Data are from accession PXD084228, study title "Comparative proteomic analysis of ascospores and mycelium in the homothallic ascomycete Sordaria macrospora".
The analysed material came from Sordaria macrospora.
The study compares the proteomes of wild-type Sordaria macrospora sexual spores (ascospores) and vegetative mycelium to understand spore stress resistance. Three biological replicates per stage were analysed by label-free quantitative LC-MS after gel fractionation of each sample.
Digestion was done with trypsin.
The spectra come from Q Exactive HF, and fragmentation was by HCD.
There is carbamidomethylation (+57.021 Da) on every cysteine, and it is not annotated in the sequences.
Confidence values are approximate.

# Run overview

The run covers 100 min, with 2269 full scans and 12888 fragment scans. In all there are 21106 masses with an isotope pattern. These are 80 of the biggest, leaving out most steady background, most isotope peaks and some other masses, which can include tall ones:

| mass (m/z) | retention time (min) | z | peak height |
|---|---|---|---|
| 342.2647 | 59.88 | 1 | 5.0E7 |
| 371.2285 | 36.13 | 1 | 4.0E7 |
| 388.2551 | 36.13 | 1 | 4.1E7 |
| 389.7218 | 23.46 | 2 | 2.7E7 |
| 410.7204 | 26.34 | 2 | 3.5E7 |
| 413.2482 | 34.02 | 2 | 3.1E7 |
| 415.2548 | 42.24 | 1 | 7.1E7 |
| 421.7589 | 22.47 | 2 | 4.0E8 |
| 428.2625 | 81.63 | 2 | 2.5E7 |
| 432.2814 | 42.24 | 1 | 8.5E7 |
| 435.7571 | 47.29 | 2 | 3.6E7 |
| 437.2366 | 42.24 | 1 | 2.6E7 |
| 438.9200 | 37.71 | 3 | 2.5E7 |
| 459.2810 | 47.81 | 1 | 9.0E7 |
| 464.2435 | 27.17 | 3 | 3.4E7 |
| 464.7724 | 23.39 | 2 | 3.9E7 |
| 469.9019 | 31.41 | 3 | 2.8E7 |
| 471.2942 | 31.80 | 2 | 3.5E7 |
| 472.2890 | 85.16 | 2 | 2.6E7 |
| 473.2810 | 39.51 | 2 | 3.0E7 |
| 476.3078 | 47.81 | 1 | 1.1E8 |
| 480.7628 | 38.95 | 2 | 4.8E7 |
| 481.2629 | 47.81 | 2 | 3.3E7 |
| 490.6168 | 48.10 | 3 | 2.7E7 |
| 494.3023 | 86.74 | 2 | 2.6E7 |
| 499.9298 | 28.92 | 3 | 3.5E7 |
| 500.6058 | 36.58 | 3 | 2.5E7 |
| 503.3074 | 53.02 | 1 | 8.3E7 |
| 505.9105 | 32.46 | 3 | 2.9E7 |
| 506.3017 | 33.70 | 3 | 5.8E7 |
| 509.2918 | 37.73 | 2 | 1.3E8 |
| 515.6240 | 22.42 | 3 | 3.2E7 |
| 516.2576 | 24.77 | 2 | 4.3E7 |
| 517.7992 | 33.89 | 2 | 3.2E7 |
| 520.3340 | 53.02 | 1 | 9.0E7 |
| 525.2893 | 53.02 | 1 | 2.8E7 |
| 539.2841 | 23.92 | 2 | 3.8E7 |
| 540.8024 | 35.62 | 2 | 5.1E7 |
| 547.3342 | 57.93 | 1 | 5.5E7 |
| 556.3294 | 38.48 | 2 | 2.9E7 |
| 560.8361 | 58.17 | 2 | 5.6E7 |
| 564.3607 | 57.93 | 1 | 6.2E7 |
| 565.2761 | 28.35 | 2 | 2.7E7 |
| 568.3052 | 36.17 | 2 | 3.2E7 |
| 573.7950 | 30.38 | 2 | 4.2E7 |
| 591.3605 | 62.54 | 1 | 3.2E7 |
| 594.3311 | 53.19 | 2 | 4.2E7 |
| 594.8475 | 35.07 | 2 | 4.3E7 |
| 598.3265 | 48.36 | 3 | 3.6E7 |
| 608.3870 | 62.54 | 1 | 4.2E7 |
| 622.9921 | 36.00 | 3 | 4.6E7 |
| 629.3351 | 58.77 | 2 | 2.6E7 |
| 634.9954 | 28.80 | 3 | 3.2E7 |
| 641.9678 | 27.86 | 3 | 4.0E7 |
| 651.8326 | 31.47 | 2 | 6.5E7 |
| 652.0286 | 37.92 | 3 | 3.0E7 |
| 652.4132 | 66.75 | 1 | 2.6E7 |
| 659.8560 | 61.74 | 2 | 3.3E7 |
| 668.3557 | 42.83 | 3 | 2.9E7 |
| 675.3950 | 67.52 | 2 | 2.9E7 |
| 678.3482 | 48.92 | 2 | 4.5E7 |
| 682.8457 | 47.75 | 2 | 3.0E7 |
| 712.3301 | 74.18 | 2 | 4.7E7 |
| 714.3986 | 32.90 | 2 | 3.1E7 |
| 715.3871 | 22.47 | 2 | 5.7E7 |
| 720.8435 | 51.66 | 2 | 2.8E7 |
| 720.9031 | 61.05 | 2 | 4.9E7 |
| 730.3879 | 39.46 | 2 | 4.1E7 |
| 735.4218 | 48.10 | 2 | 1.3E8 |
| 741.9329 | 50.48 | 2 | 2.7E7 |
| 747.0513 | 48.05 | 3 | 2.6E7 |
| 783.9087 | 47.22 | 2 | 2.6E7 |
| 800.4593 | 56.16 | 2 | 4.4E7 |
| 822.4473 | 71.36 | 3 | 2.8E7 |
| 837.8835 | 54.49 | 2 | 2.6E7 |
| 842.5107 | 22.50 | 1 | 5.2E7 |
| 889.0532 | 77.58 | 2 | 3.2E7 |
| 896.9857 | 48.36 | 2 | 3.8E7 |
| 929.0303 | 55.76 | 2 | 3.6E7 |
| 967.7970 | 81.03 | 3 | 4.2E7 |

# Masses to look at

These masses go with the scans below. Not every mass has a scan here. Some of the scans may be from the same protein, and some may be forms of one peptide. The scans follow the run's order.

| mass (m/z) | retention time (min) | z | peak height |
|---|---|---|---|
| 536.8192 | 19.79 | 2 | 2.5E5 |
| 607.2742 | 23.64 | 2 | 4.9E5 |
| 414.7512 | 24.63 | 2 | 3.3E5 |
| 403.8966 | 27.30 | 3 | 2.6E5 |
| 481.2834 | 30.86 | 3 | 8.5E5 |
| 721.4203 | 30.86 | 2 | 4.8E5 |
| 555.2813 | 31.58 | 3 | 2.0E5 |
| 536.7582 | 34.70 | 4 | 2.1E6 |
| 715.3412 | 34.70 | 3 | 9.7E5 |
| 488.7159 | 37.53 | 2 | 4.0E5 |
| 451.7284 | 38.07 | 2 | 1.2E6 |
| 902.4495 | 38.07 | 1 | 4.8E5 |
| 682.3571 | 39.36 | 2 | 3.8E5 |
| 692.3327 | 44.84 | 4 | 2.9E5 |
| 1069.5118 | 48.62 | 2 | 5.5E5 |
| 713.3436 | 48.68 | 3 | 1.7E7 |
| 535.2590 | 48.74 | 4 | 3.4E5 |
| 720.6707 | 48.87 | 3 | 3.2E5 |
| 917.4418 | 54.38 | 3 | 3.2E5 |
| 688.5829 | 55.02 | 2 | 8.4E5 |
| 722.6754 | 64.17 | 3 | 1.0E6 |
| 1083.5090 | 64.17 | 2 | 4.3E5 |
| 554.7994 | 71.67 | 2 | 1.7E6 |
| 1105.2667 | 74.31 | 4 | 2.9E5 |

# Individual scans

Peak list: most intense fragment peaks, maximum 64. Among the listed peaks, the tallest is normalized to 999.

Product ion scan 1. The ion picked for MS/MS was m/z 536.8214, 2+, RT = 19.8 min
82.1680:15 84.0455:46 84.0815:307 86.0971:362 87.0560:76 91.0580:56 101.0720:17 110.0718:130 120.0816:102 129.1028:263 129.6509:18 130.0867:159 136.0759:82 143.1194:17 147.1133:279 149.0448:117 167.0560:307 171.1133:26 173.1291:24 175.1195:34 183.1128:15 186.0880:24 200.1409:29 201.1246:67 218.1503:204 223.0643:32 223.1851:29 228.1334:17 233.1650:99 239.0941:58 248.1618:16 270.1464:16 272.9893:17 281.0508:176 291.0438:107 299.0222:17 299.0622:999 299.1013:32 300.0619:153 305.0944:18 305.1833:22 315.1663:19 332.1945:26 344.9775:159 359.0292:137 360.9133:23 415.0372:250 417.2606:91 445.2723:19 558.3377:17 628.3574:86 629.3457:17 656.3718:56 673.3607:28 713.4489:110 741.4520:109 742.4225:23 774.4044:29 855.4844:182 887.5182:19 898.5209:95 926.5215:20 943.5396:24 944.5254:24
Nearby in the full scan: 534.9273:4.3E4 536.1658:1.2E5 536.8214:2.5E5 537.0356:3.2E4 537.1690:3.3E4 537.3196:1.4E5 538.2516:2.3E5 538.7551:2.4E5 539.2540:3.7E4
Peptide candidates:
1. LFRPNLNAK | firm, 99%
Fragment ions: 147.1133 (y1), 218.1503 (y2), 332.1945 (y3), 445.2723 (y4), 656.3718 (y6), 417.2606 (b3), 628.3574 (b5), 855.4844 (b7), 926.5215 (b8), 129.1028 (y1-H2O), 130.0867 (y1-NH3), 200.1409 (y2-H2O), 201.1246 (y2-NH3), 315.1663 (y3-NH3), 233.1650 (a2), 898.5209 (a8), 84.0815 (imm(K-NH3)), 86.0971 (imm(L/I)), 87.0560 (imm(N)), 120.0816 (imm(F))

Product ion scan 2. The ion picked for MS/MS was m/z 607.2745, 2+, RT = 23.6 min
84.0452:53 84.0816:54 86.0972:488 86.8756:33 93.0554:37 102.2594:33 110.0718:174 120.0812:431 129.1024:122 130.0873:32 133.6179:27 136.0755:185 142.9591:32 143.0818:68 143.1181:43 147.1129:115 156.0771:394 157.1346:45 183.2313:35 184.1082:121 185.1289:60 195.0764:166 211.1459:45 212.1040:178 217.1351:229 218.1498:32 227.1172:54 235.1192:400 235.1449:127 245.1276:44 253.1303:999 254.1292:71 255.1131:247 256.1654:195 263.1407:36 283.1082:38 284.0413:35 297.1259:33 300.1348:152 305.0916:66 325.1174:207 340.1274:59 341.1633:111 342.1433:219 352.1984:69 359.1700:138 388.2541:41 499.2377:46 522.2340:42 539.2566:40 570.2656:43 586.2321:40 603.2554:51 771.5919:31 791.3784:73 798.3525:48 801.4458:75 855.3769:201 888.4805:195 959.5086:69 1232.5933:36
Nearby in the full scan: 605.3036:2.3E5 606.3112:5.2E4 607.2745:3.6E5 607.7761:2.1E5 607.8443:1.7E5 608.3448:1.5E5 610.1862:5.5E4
Peptide candidates:
1. NPFGGGNAM[Oxidation]VPH | firm, 99%
Fragment ions: 156.0771 (y1), 253.1303 (y2), 352.1984 (y3), 499.2377 (y4), 570.2656 (y5), 798.3525 (y8), 855.3769 (y9), 212.1040 (b2), 359.1700 (b3), 235.1192 (y2-H2O), 791.3784 (y9-CH4SO), 195.0764 (b2-NH3), 341.1633 (b3-H2O), 342.1433 (b3-NH3), 184.1082 (a2), 217.1351 (int PF-CO), 245.1276 (int PF), 110.0718 (imm(H)), 120.0812 (imm(F))

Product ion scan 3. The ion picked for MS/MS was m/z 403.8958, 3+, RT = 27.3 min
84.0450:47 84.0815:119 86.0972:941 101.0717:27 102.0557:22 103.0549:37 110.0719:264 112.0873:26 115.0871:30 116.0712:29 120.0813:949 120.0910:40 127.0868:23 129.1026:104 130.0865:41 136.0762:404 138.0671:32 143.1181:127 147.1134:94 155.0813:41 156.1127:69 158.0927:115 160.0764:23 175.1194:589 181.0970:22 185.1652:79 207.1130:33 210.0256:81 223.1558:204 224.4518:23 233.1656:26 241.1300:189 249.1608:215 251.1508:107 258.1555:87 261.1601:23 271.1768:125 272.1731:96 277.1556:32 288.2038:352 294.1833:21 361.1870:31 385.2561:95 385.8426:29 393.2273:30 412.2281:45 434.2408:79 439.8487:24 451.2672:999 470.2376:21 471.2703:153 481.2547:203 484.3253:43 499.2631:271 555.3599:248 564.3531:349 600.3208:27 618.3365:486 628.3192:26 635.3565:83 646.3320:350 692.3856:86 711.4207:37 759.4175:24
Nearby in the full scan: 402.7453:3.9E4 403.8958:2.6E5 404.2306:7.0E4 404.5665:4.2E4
Peptide candidates:
1. TRPGSFLYIR | firm, 99%
Fragment ions: 175.1194 (y1), 288.2038 (y2), 451.2672 (y3), 564.3531 (y4), 711.4207 (y5), 258.1555 (b2), 412.2281 (b4), 499.2631 (b5), 646.3320 (b6), 759.4175 (b7), 158.0927 (y1-NH3), 271.1768 (y2-NH3), 434.2408 (y3-NH3), 241.1300 (b2-NH3), 481.2547 (b5-H2O), 628.3192 (b6-H2O), 471.2703 (a5), 618.3365 (a6), 127.0868 (int PG-CO), 155.0813 (int PG), 233.1656 (int FL-CO), 249.1608 (int LY-CO), 261.1601 (int FL), 277.1556 (int LY), 86.0972 (imm(L/I)), 112.0873 (imm(R-NH3)), 120.0813 (imm(F)), 136.0762 (imm(Y))

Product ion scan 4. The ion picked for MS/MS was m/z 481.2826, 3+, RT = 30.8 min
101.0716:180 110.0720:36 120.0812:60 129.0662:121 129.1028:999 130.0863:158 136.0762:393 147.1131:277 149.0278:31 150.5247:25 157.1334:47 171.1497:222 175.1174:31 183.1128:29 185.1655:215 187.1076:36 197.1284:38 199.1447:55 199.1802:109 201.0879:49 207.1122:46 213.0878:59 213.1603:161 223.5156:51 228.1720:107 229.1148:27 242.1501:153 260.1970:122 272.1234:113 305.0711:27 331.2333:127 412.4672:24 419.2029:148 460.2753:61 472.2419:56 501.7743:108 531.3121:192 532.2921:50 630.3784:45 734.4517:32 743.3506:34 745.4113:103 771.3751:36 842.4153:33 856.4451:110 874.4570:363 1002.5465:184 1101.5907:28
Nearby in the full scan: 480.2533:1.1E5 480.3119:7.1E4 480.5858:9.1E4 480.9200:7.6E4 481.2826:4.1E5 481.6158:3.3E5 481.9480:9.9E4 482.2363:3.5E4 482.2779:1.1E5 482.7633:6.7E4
Peptide candidates:
1. GAIVVKEDVAEALK | firm, 99%
Fragment ions: 147.1131 (y1), 260.1970 (y2), 331.2333 (y3), 460.2753 (y4), 531.3121 (y5), 630.3784 (y6), 745.4113 (y7), 874.4570 (y8), 1002.5465 (y9), 501.7743 (y9^2+), 129.0662 (b2), 242.1501 (b3), 129.1028 (y1-H2O), 130.0863 (y1-NH3), 856.4451 (y8-H2O), 101.0716 (a2), 171.1497 (int VV-CO), 185.1655 (int IV-CO), 199.1447 (int VV), 201.0879 (int AE), 213.1603 (int IV), 228.1720 (int VK), 272.1234 (int AEA), 472.2419 (int VKED)

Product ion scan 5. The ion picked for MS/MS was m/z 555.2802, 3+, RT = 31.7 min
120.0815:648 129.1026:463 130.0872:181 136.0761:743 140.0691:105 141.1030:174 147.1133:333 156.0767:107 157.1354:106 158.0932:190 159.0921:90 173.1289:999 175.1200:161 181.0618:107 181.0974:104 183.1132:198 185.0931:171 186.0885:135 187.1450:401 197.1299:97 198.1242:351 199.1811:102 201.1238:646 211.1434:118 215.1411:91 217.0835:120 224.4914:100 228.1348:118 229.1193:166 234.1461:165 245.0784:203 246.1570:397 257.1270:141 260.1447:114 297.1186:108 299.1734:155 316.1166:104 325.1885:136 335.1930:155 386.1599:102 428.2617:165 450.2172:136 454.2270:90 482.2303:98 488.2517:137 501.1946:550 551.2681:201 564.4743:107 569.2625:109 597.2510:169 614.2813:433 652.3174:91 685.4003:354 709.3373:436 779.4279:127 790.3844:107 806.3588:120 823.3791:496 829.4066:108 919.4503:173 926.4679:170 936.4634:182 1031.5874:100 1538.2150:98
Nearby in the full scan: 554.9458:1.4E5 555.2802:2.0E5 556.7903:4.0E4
Peptide candidates:
1. IDEANAIINGTTDTSK at M+1 | firm, 99%
Fragment ions: 147.1133 (y1), 234.1461 (y2), 335.1930 (y3), 450.2172 (y4), 551.2681 (y5), 652.3174 (y6), 709.3373 (y7), 823.3791 (y8), 936.4634 (y9), 229.1193 (b2), 614.2813 (b6), 129.1026 (y1-H2O), 130.0872 (y1-NH3), 159.0921 (y3-H2O^2+), 806.3588 (y8-NH3), 597.2510 (b6-NH3), 201.1238 (a2), 257.1270 (int ANA), 299.1734 (int NAI), 316.1166 (int DEA)

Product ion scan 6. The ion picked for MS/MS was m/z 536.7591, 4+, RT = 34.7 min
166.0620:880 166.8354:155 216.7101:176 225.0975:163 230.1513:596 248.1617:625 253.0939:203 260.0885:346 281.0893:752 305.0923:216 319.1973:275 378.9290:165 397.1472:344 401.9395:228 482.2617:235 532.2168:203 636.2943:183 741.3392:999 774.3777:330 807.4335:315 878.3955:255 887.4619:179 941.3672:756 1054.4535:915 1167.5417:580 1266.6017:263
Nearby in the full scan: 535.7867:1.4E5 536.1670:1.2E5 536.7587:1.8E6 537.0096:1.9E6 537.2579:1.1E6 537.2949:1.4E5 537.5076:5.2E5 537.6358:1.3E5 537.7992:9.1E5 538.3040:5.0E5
Peptide candidates:
1. [Formyl]-HDYRPEDLIVHSGDYATK | good, 85%
Fragment ions: 248.1617 (y2), 319.1973 (y3), 482.2617 (y4), 741.3392 (y7), 878.3955 (y8), 166.0620 (b1), 281.0893 (b2), 941.3672 (b7), 1054.4535 (b8), 1167.5417 (b9), 1266.6017 (b10), 774.3777 (b13^2+), 230.1513 (y2-H2O), 636.2943 (y6-H2O), 253.0939 (a2), 225.0975 (int HS), 260.0885 (int SGD), 397.1472 (int HSGD)

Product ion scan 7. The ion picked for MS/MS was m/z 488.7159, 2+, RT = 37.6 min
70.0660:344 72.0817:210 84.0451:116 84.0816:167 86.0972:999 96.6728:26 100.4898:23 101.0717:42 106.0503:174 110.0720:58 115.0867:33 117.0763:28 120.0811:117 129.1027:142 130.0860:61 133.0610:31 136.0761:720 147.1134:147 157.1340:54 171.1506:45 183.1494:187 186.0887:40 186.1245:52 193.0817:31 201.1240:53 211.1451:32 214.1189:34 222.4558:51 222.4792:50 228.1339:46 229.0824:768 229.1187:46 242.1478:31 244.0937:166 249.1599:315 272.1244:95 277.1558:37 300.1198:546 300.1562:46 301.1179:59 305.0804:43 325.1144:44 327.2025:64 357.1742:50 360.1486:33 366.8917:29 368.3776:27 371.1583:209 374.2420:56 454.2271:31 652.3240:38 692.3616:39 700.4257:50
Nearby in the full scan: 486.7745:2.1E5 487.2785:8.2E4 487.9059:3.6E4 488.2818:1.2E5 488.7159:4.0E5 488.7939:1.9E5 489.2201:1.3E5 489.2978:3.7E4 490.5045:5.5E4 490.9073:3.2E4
Peptide candidates:
1. [Formyl]-EAAALDQGSS | good, 90%
Fragment ions: 106.0503 (y1), 193.0817 (y2), 229.0824 (b2), 300.1198 (b3), 371.1583 (b4), 360.1486 (y4-H2O), 272.1244 (a3), 186.0887 (int QG), 201.1240 (int LD-CO), 214.1189 (int AAA), 229.1187 (int LD), 244.0937 (int DQ), 300.1562 (int ALD), 301.1179 (int DQG), 327.2025 (int AAAL), 84.0451 (imm(E-H2O)), 86.0972 (imm(L/I)), 101.0717 (imm(Q))

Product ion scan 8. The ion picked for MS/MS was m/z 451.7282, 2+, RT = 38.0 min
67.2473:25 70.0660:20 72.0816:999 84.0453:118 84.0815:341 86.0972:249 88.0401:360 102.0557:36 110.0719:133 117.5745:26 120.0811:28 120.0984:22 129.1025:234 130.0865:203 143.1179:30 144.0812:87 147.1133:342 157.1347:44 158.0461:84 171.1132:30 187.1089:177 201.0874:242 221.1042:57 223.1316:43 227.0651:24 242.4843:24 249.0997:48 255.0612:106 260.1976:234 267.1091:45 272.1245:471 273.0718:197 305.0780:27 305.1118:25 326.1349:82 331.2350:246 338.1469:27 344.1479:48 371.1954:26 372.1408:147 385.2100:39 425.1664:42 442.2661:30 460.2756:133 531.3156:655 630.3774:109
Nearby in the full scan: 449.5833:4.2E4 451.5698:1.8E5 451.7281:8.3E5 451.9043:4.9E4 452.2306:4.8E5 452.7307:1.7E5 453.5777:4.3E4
Compared with scan 4, this peptide measures about 539.38 Da lighter. Recurring here: scan 4's y1, y2, y3, y4, y5 and y6.
Peptide candidates:
1. [Formyl]-EDVAEALK | good, 90%
Fragment ions: 147.1133 (y1), 260.1976 (y2), 331.2350 (y3), 460.2756 (y4), 531.3156 (y5), 630.3774 (y6), 158.0461 (b1), 273.0718 (b2), 372.1408 (b3), 129.1025 (y1-H2O), 130.0865 (y1-NH3), 442.2661 (y4-H2O), 255.0612 (b2-H2O), 425.1664 (b4-H2O), 344.1479 (a3), 143.1179 (int VA-CO), 171.1132 (int VA), 201.0874 (int AE), 272.1245 (int AEA), 371.1954 (int VAEA), 385.2100 (int AEAL), 72.0816 (imm(V)), 84.0453 (imm(E-H2O)), 84.0815 (imm(K-NH3)), 86.0972 (imm(L/I)), 88.0401 (imm(D)), 102.0557 (imm(E))

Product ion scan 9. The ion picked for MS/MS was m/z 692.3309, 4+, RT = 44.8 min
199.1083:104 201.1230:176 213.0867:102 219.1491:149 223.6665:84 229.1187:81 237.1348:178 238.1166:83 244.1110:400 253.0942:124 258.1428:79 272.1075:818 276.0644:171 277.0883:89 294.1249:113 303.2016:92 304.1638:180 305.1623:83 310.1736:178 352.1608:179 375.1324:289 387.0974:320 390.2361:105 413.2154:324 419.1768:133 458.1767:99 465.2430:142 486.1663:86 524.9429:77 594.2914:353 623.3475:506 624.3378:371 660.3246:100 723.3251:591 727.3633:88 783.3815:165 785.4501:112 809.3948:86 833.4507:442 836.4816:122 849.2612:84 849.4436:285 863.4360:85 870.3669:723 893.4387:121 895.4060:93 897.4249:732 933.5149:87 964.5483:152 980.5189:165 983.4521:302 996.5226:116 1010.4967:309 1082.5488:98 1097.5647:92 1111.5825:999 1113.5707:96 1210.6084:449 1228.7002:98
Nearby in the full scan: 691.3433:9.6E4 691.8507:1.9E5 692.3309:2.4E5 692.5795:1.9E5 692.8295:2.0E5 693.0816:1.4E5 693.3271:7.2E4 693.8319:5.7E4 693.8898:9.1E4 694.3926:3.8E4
Peptide candidates:
1. VHDLEEM[Oxidation]LAQCDVVTINCPLHEK | firm, 99%
Fragment ions: 413.2154 (y3), 623.3475 (y5), 783.3815 (y6), 897.4249 (y7), 1010.4967 (y8), 1210.6084 (y10), 237.1348 (b2), 352.1608 (b3), 465.2430 (b4), 594.2914 (b5), 723.3251 (b6), 870.3669 (b7), 983.4521 (b8), 258.1428 (y2-H2O), 375.1324 (int CDV)

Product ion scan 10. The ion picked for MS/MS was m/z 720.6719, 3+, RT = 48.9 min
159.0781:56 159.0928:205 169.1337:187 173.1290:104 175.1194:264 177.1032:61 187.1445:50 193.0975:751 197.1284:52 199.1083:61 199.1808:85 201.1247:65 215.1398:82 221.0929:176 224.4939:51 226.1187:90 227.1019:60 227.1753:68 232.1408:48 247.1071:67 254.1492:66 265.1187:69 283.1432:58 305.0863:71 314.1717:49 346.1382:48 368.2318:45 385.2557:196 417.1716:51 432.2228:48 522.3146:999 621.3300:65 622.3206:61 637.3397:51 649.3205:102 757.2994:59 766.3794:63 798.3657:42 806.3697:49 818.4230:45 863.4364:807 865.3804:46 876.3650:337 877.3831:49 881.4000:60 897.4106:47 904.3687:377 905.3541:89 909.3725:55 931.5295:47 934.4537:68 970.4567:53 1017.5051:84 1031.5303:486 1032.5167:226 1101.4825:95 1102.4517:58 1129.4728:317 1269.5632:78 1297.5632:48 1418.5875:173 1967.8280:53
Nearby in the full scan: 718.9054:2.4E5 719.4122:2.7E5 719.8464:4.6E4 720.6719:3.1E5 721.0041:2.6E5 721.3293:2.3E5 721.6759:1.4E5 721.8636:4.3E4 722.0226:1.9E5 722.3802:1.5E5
Peptide candidates:
1. GYGGDVWFPQPAPEDHPLR with a sodium ion in place of a proton (+21.982 Da) (unlocalised) | good, 90%
Fragment ions: 175.1194 (y1), 385.2557 (y3), 522.3146 (y4), 637.3397 (y5), 766.3794 (y6), 863.4364 (y7), 432.2228 (y7^2+), 1031.5303 (y9), 970.4567 (y17^2+), 221.0929 (b2), 757.2994 (b7), 904.3687 (b8), 1129.4728 (b10), 1297.5632 (b12), 368.2318 (y3-NH3), 193.0975 (a2), 876.3650 (a8), 1101.4825 (a10), 1269.5632 (a12), 199.1083 (int PE-CO), 226.1187 (int PQ), 227.1019 (int PE), 159.0928 (imm(W))

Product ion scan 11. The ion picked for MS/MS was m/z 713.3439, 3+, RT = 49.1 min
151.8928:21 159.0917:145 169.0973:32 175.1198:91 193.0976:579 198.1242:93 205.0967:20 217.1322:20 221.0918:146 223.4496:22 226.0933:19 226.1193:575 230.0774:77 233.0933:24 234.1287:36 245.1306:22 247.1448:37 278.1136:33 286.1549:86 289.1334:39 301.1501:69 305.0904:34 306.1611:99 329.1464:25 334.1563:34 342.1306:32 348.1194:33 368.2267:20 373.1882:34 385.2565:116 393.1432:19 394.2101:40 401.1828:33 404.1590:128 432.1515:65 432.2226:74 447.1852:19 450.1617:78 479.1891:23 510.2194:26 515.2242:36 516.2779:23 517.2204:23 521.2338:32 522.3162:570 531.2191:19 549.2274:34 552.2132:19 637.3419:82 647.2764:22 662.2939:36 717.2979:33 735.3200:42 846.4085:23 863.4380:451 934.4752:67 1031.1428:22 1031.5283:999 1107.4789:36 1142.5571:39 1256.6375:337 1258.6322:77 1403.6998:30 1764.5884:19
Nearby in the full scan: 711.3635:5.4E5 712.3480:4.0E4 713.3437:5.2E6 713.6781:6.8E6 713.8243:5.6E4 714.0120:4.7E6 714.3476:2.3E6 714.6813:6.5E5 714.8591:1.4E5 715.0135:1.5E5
Against scan 10, this peptide measures about 21.98 Da lighter. Recurring here: scan 10's b2, y1, y3, y4, y5, y7, y7^2+ and y9.
Peptide candidates:
1. GYGGDVWFPQPAPEDHPLR | firm, 99%
Fragment ions: 175.1198 (y1), 385.2565 (y3), 522.3162 (y4), 637.3419 (y5), 863.4380 (y7), 432.2226 (y7^2+), 934.4752 (y8), 1031.5283 (y9), 1256.6375 (y11), 1403.6998 (y12), 221.0918 (b2), 278.1136 (b3), 450.1617 (b5), 549.2274 (b6), 368.2267 (y3-NH3), 846.4085 (y7-NH3), 1142.5571 (y10-NH3), 432.1515 (b5-H2O), 531.2191 (b6-H2O), 717.2979 (b7-H2O), 193.0976 (a2), 521.2338 (a6), 169.0973 (int PA), 198.1242 (int PQ-CO), 217.1322 (int FP-CO), 226.1193 (int PQ), 230.0774 (int GGD), 245.1306 (int FP), 286.1549 (int VW), 306.1611 (int WF-CO), 329.1464 (int GGDV), 334.1563 (int WF), 342.1306 (int PED), 373.1882 (int FPQ), 393.1432 (int YGGD), 394.2101 (int PQPA), 401.1828 (int DVW), 479.1891 (int PEDH), 510.2194 (int PAPED), 647.2764 (int PAPEDH), 159.0917 (imm(W))

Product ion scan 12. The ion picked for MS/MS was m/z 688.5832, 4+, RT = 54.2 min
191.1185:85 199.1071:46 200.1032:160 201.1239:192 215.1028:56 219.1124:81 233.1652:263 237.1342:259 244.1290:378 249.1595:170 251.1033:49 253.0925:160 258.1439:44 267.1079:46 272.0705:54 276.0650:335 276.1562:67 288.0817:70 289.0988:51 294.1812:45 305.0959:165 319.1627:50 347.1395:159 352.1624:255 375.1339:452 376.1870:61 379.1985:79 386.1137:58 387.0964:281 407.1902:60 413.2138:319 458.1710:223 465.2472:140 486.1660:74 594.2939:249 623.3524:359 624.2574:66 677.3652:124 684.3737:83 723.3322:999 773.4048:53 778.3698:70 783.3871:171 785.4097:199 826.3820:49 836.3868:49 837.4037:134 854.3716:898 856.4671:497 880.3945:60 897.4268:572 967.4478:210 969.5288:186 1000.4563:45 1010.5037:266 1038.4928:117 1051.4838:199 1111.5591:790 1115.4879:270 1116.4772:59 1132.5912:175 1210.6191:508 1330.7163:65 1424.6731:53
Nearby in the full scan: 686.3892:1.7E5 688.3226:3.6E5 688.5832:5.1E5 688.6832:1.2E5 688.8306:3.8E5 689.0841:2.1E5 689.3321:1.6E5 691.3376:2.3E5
Peptide candidates:
1. VHDLEEMLAQCDVVTINCPLHEK at M+1 | firm, 98%
Fragment ions: 276.1562 (y2), 413.2138 (y3), 623.3524 (y5), 783.3871 (y6), 897.4268 (y7), 1010.5037 (y8), 1111.5591 (y9), 1210.6191 (y10), 237.1342 (b2), 352.1624 (b3), 465.2472 (b4), 594.2939 (b5), 723.3322 (b6), 854.3716 (b7), 967.4478 (b8), 1038.4928 (b9), 258.1439 (y2-H2O), 880.3945 (y7-NH3), 826.3820 (a7), 200.1032 (int AQ), 201.1239 (int VT), 215.1028 (int DV), 253.0925 (int HD), 267.1079 (int HE), 276.0650 (int CD), 289.0988 (int QC), 375.1339 (int CDV)

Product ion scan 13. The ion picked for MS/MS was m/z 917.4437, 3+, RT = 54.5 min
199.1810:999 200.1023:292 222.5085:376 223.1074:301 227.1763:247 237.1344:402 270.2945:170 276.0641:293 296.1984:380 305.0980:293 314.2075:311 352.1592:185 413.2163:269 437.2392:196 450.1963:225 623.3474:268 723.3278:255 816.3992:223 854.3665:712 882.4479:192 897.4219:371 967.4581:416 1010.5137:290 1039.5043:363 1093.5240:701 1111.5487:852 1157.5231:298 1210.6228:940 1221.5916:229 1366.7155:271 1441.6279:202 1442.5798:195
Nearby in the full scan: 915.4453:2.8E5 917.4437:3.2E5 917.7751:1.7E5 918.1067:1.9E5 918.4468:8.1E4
Against scan 9, the neutral mass is about 15.99 Da lighter. Shared peaks include scan 9's b2, b3, b6, y3, y5, y7, y8 and y10. Shifted by that mass: that scan's b7 to 854.3665, b8 to 967.4581.
Peptide candidates:
1. VHDLEEMLAQCDVVTINCPLHEK | firm, 99%
Fragment ions: 413.2163 (y3), 623.3474 (y5), 897.4219 (y7), 1010.5137 (y8), 1111.5487 (y9), 1210.6228 (y10), 237.1344 (b2), 352.1592 (b3), 723.3278 (b6), 854.3665 (b7), 967.4581 (b8), 1441.6279 (b12), 1093.5240 (y9-H2O), 200.1023 (int AQ), 276.0641 (int CD), 296.1984 (int VTI-H2O), 314.2075 (int VTI)

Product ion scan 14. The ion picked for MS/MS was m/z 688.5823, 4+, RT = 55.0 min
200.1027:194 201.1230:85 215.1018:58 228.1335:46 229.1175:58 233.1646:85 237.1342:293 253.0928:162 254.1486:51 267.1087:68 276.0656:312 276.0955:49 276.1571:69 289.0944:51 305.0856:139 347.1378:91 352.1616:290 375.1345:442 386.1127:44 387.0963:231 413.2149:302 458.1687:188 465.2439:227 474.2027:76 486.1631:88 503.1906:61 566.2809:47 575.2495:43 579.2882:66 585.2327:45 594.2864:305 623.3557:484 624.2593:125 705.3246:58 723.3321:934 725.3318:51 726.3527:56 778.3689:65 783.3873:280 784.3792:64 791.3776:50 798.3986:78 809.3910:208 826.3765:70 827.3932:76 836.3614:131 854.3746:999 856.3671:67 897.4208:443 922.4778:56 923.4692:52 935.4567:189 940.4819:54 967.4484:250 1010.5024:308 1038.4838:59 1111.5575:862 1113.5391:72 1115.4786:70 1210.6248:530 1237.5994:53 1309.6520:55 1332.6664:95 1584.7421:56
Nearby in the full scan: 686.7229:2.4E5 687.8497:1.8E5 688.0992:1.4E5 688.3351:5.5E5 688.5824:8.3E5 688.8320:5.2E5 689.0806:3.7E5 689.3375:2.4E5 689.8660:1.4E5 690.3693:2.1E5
Peptide candidates:
1. VHDLEEMLAQCDVVTINCPLHEK at M+1 | firm, 98%
Fragment ions: 276.1571 (y2), 413.2149 (y3), 623.3557 (y5), 783.3873 (y6), 897.4208 (y7), 1010.5024 (y8), 1111.5575 (y9), 1210.6248 (y10), 1584.7421 (y13), 237.1342 (b2), 352.1616 (b3), 465.2439 (b4), 594.2864 (b5), 723.3321 (b6), 854.3746 (b7), 967.4484 (b8), 1038.4838 (b9), 784.3792 (y13-NH3^2+), 705.3246 (b6-H2O), 836.3614 (b7-H2O), 826.3765 (a7), 200.1027 (int AQ), 201.1230 (int VT), 215.1018 (int DV), 228.1335 (int IN), 229.1175 (int DL), 253.0928 (int HD), 267.1087 (int HE), 276.0656 (int CD), 289.0944 (int QC), 375.1345 (int CDV), 474.2027 (int CDVV), 503.1906 (int QCDV)

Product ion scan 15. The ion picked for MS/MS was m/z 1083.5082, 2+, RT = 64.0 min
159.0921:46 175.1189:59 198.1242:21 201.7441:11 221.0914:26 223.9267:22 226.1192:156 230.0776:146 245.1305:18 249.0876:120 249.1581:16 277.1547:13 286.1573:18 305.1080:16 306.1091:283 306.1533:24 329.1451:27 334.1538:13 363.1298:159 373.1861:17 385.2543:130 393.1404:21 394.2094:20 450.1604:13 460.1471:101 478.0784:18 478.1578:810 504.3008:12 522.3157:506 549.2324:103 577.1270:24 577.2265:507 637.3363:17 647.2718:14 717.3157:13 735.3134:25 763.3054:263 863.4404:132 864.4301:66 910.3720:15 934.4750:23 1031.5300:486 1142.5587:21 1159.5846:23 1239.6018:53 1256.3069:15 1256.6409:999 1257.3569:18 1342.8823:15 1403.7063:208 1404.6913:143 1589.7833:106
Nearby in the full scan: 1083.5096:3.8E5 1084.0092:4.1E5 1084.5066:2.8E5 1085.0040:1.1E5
Against scan 11, the neutral mass is about 27.99 Da heavier. Recurring here: that scan's y3, y4, y5, y7, y8, y9, y11 and y12. Shifted by that mass: that scan's b2 to 249.0876, b3 to 306.1091, b5 to 478.1578, b6 to 577.2265.
Peptide candidates:
1. [Formyl]-GYGGDVWFPQPAPEDHPLR | good, 90%
Fragment ions: 175.1189 (y1), 385.2543 (y3), 522.3157 (y4), 637.3363 (y5), 863.4404 (y7), 934.4750 (y8), 1031.5300 (y9), 1159.5846 (y10), 1256.6409 (y11), 1403.7063 (y12), 1589.7833 (y13), 249.0876 (b2), 306.1091 (b3), 363.1298 (b4), 478.1578 (b5), 577.2265 (b6), 763.3054 (b7), 910.3720 (b8), 504.3008 (y4-H2O), 1142.5587 (y10-NH3), 1239.6018 (y11-NH3), 460.1471 (b5-H2O), 221.0914 (a2), 450.1604 (a5), 549.2324 (a6), 735.3134 (a7), 198.1242 (int PQ-CO), 226.1192 (int PQ), 230.0776 (int GGD), 245.1305 (int FP), 286.1573 (int VW), 329.1451 (int GGDV), 334.1538 (int WF), 373.1861 (int FPQ), 393.1404 (int YGGD), 394.2094 (int PQPA), 159.0921 (imm(W))

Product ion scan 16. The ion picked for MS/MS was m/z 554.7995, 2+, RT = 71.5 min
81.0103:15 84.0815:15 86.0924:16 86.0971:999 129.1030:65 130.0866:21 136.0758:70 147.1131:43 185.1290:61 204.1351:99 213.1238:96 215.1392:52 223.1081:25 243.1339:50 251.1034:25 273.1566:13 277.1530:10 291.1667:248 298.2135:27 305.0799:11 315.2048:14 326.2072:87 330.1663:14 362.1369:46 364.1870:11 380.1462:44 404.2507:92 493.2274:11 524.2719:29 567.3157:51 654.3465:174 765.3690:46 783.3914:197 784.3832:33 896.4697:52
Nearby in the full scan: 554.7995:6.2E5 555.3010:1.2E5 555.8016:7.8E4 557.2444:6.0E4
Peptide candidates:
1. [Formyl]-AIIESYLSGK | good, 85%
Fragment ions: 147.1131 (y1), 204.1351 (y2), 291.1667 (y3), 404.2507 (y4), 567.3157 (y5), 654.3465 (y6), 783.3914 (y7), 896.4697 (y8), 213.1238 (b2), 326.2072 (b3), 129.1030 (y1-H2O), 130.0866 (y1-NH3), 273.1566 (y3-H2O), 524.2719 (b5-H2O), 185.1290 (a2), 298.2135 (a3), 215.1392 (int IE-CO), 223.1081 (int SY-CO), 243.1339 (int IE), 251.1034 (int SY), 277.1530 (int YL), 330.1663 (int IES), 362.1369 (int ESY-H2O), 364.1870 (int SYL), 380.1462 (int ESY), 493.2274 (int IESY), 84.0815 (imm(K-NH3)), 86.0971 (imm(L/I)), 136.0758 (imm(Y))

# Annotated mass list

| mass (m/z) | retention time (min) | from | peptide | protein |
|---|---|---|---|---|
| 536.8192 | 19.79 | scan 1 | LFRPNLNAK | Branched-chain-amino-acid aminotransferase (A0A8S8ZEV9) |
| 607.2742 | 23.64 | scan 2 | NPFGGGNAM[Oxidation]VPH | Formate dehydrogenase (A0A8S9A2M9) |
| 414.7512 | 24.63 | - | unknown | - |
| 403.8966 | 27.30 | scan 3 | TRPGSFLYIR | Branched-chain-amino-acid aminotransferase (A0A8S8ZEV9) |
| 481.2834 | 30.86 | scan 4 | GAIVVKEDVAEALK | Formate dehydrogenase (A0A8S9A2M9) |
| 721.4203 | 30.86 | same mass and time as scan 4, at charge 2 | GAIVVKEDVAEALK | Formate dehydrogenase (A0A8S9A2M9) |
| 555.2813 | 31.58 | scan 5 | IDEANAIINGTTDTSK at M+1 | Branched-chain-amino-acid aminotransferase (A0A8S8ZEV9) |
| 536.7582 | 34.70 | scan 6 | [Formyl]-HDYRPEDLIVHSGDYATK | Formate dehydrogenase (A0A8S9A2M9) |
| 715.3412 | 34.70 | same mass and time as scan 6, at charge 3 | [Formyl]-HDYRPEDLIVHSGDYATK | Formate dehydrogenase (A0A8S9A2M9) |
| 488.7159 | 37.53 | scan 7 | [Formyl]-EAAALDQGSS | Formate dehydrogenase (A0A8S9A2M9) |
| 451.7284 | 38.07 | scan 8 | [Formyl]-EDVAEALK | Formate dehydrogenase (A0A8S9A2M9) |
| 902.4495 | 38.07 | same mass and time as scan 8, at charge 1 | [Formyl]-EDVAEALK | Formate dehydrogenase (A0A8S9A2M9) |
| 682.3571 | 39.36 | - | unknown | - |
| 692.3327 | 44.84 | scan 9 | VHDLEEM[Oxidation]LAQCDVVTINCPLHEK | Formate dehydrogenase (A0A8S9A2M9) |
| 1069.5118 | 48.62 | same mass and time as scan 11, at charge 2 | GYGGDVWFPQPAPEDHPLR | Formate dehydrogenase (A0A8S9A2M9) |
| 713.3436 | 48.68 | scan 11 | GYGGDVWFPQPAPEDHPLR | Formate dehydrogenase (A0A8S9A2M9) |
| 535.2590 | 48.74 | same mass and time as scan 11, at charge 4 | GYGGDVWFPQPAPEDHPLR | Formate dehydrogenase (A0A8S9A2M9) |
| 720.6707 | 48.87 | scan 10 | GYGGDVWFPQPAPEDHPLR, carrying a sodium ion in place of a proton (+21.982 Da) at an undetermined site | Formate dehydrogenase (A0A8S9A2M9) |
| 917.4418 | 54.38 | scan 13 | VHDLEEMLAQCDVVTINCPLHEK | Formate dehydrogenase (A0A8S9A2M9) |
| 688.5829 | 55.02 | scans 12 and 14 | VHDLEEMLAQCDVVTINCPLHEK at M+1 | Formate dehydrogenase (A0A8S9A2M9) |
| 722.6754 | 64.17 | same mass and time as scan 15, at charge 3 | [Formyl]-GYGGDVWFPQPAPEDHPLR | Formate dehydrogenase (A0A8S9A2M9) |
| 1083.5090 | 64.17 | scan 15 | [Formyl]-GYGGDVWFPQPAPEDHPLR | Formate dehydrogenase (A0A8S9A2M9) |
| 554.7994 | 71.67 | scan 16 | [Formyl]-AIIESYLSGK | Formate dehydrogenase (A0A8S9A2M9) |
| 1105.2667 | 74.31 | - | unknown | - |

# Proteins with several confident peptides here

- Scans 1, 3 and 5: 3 peptides of Branched-chain-amino-acid aminotransferase (SMACR_05595, A0A8S8ZEV9). These scans cover residues 21-36, 128-136 and 174-183 of its 431 residues.
- Scans 2, 4, 6, 7, 8, 9, 10, 11, 12, 13, 14, 15 and 16: 8 peptides of Formate dehydrogenase (SMACR_02657, A0A8S9A2M9). These scans cover residues 286-308, 333-346, 352-370, 374-385, 403-430 and 441-450 of its 450 residues.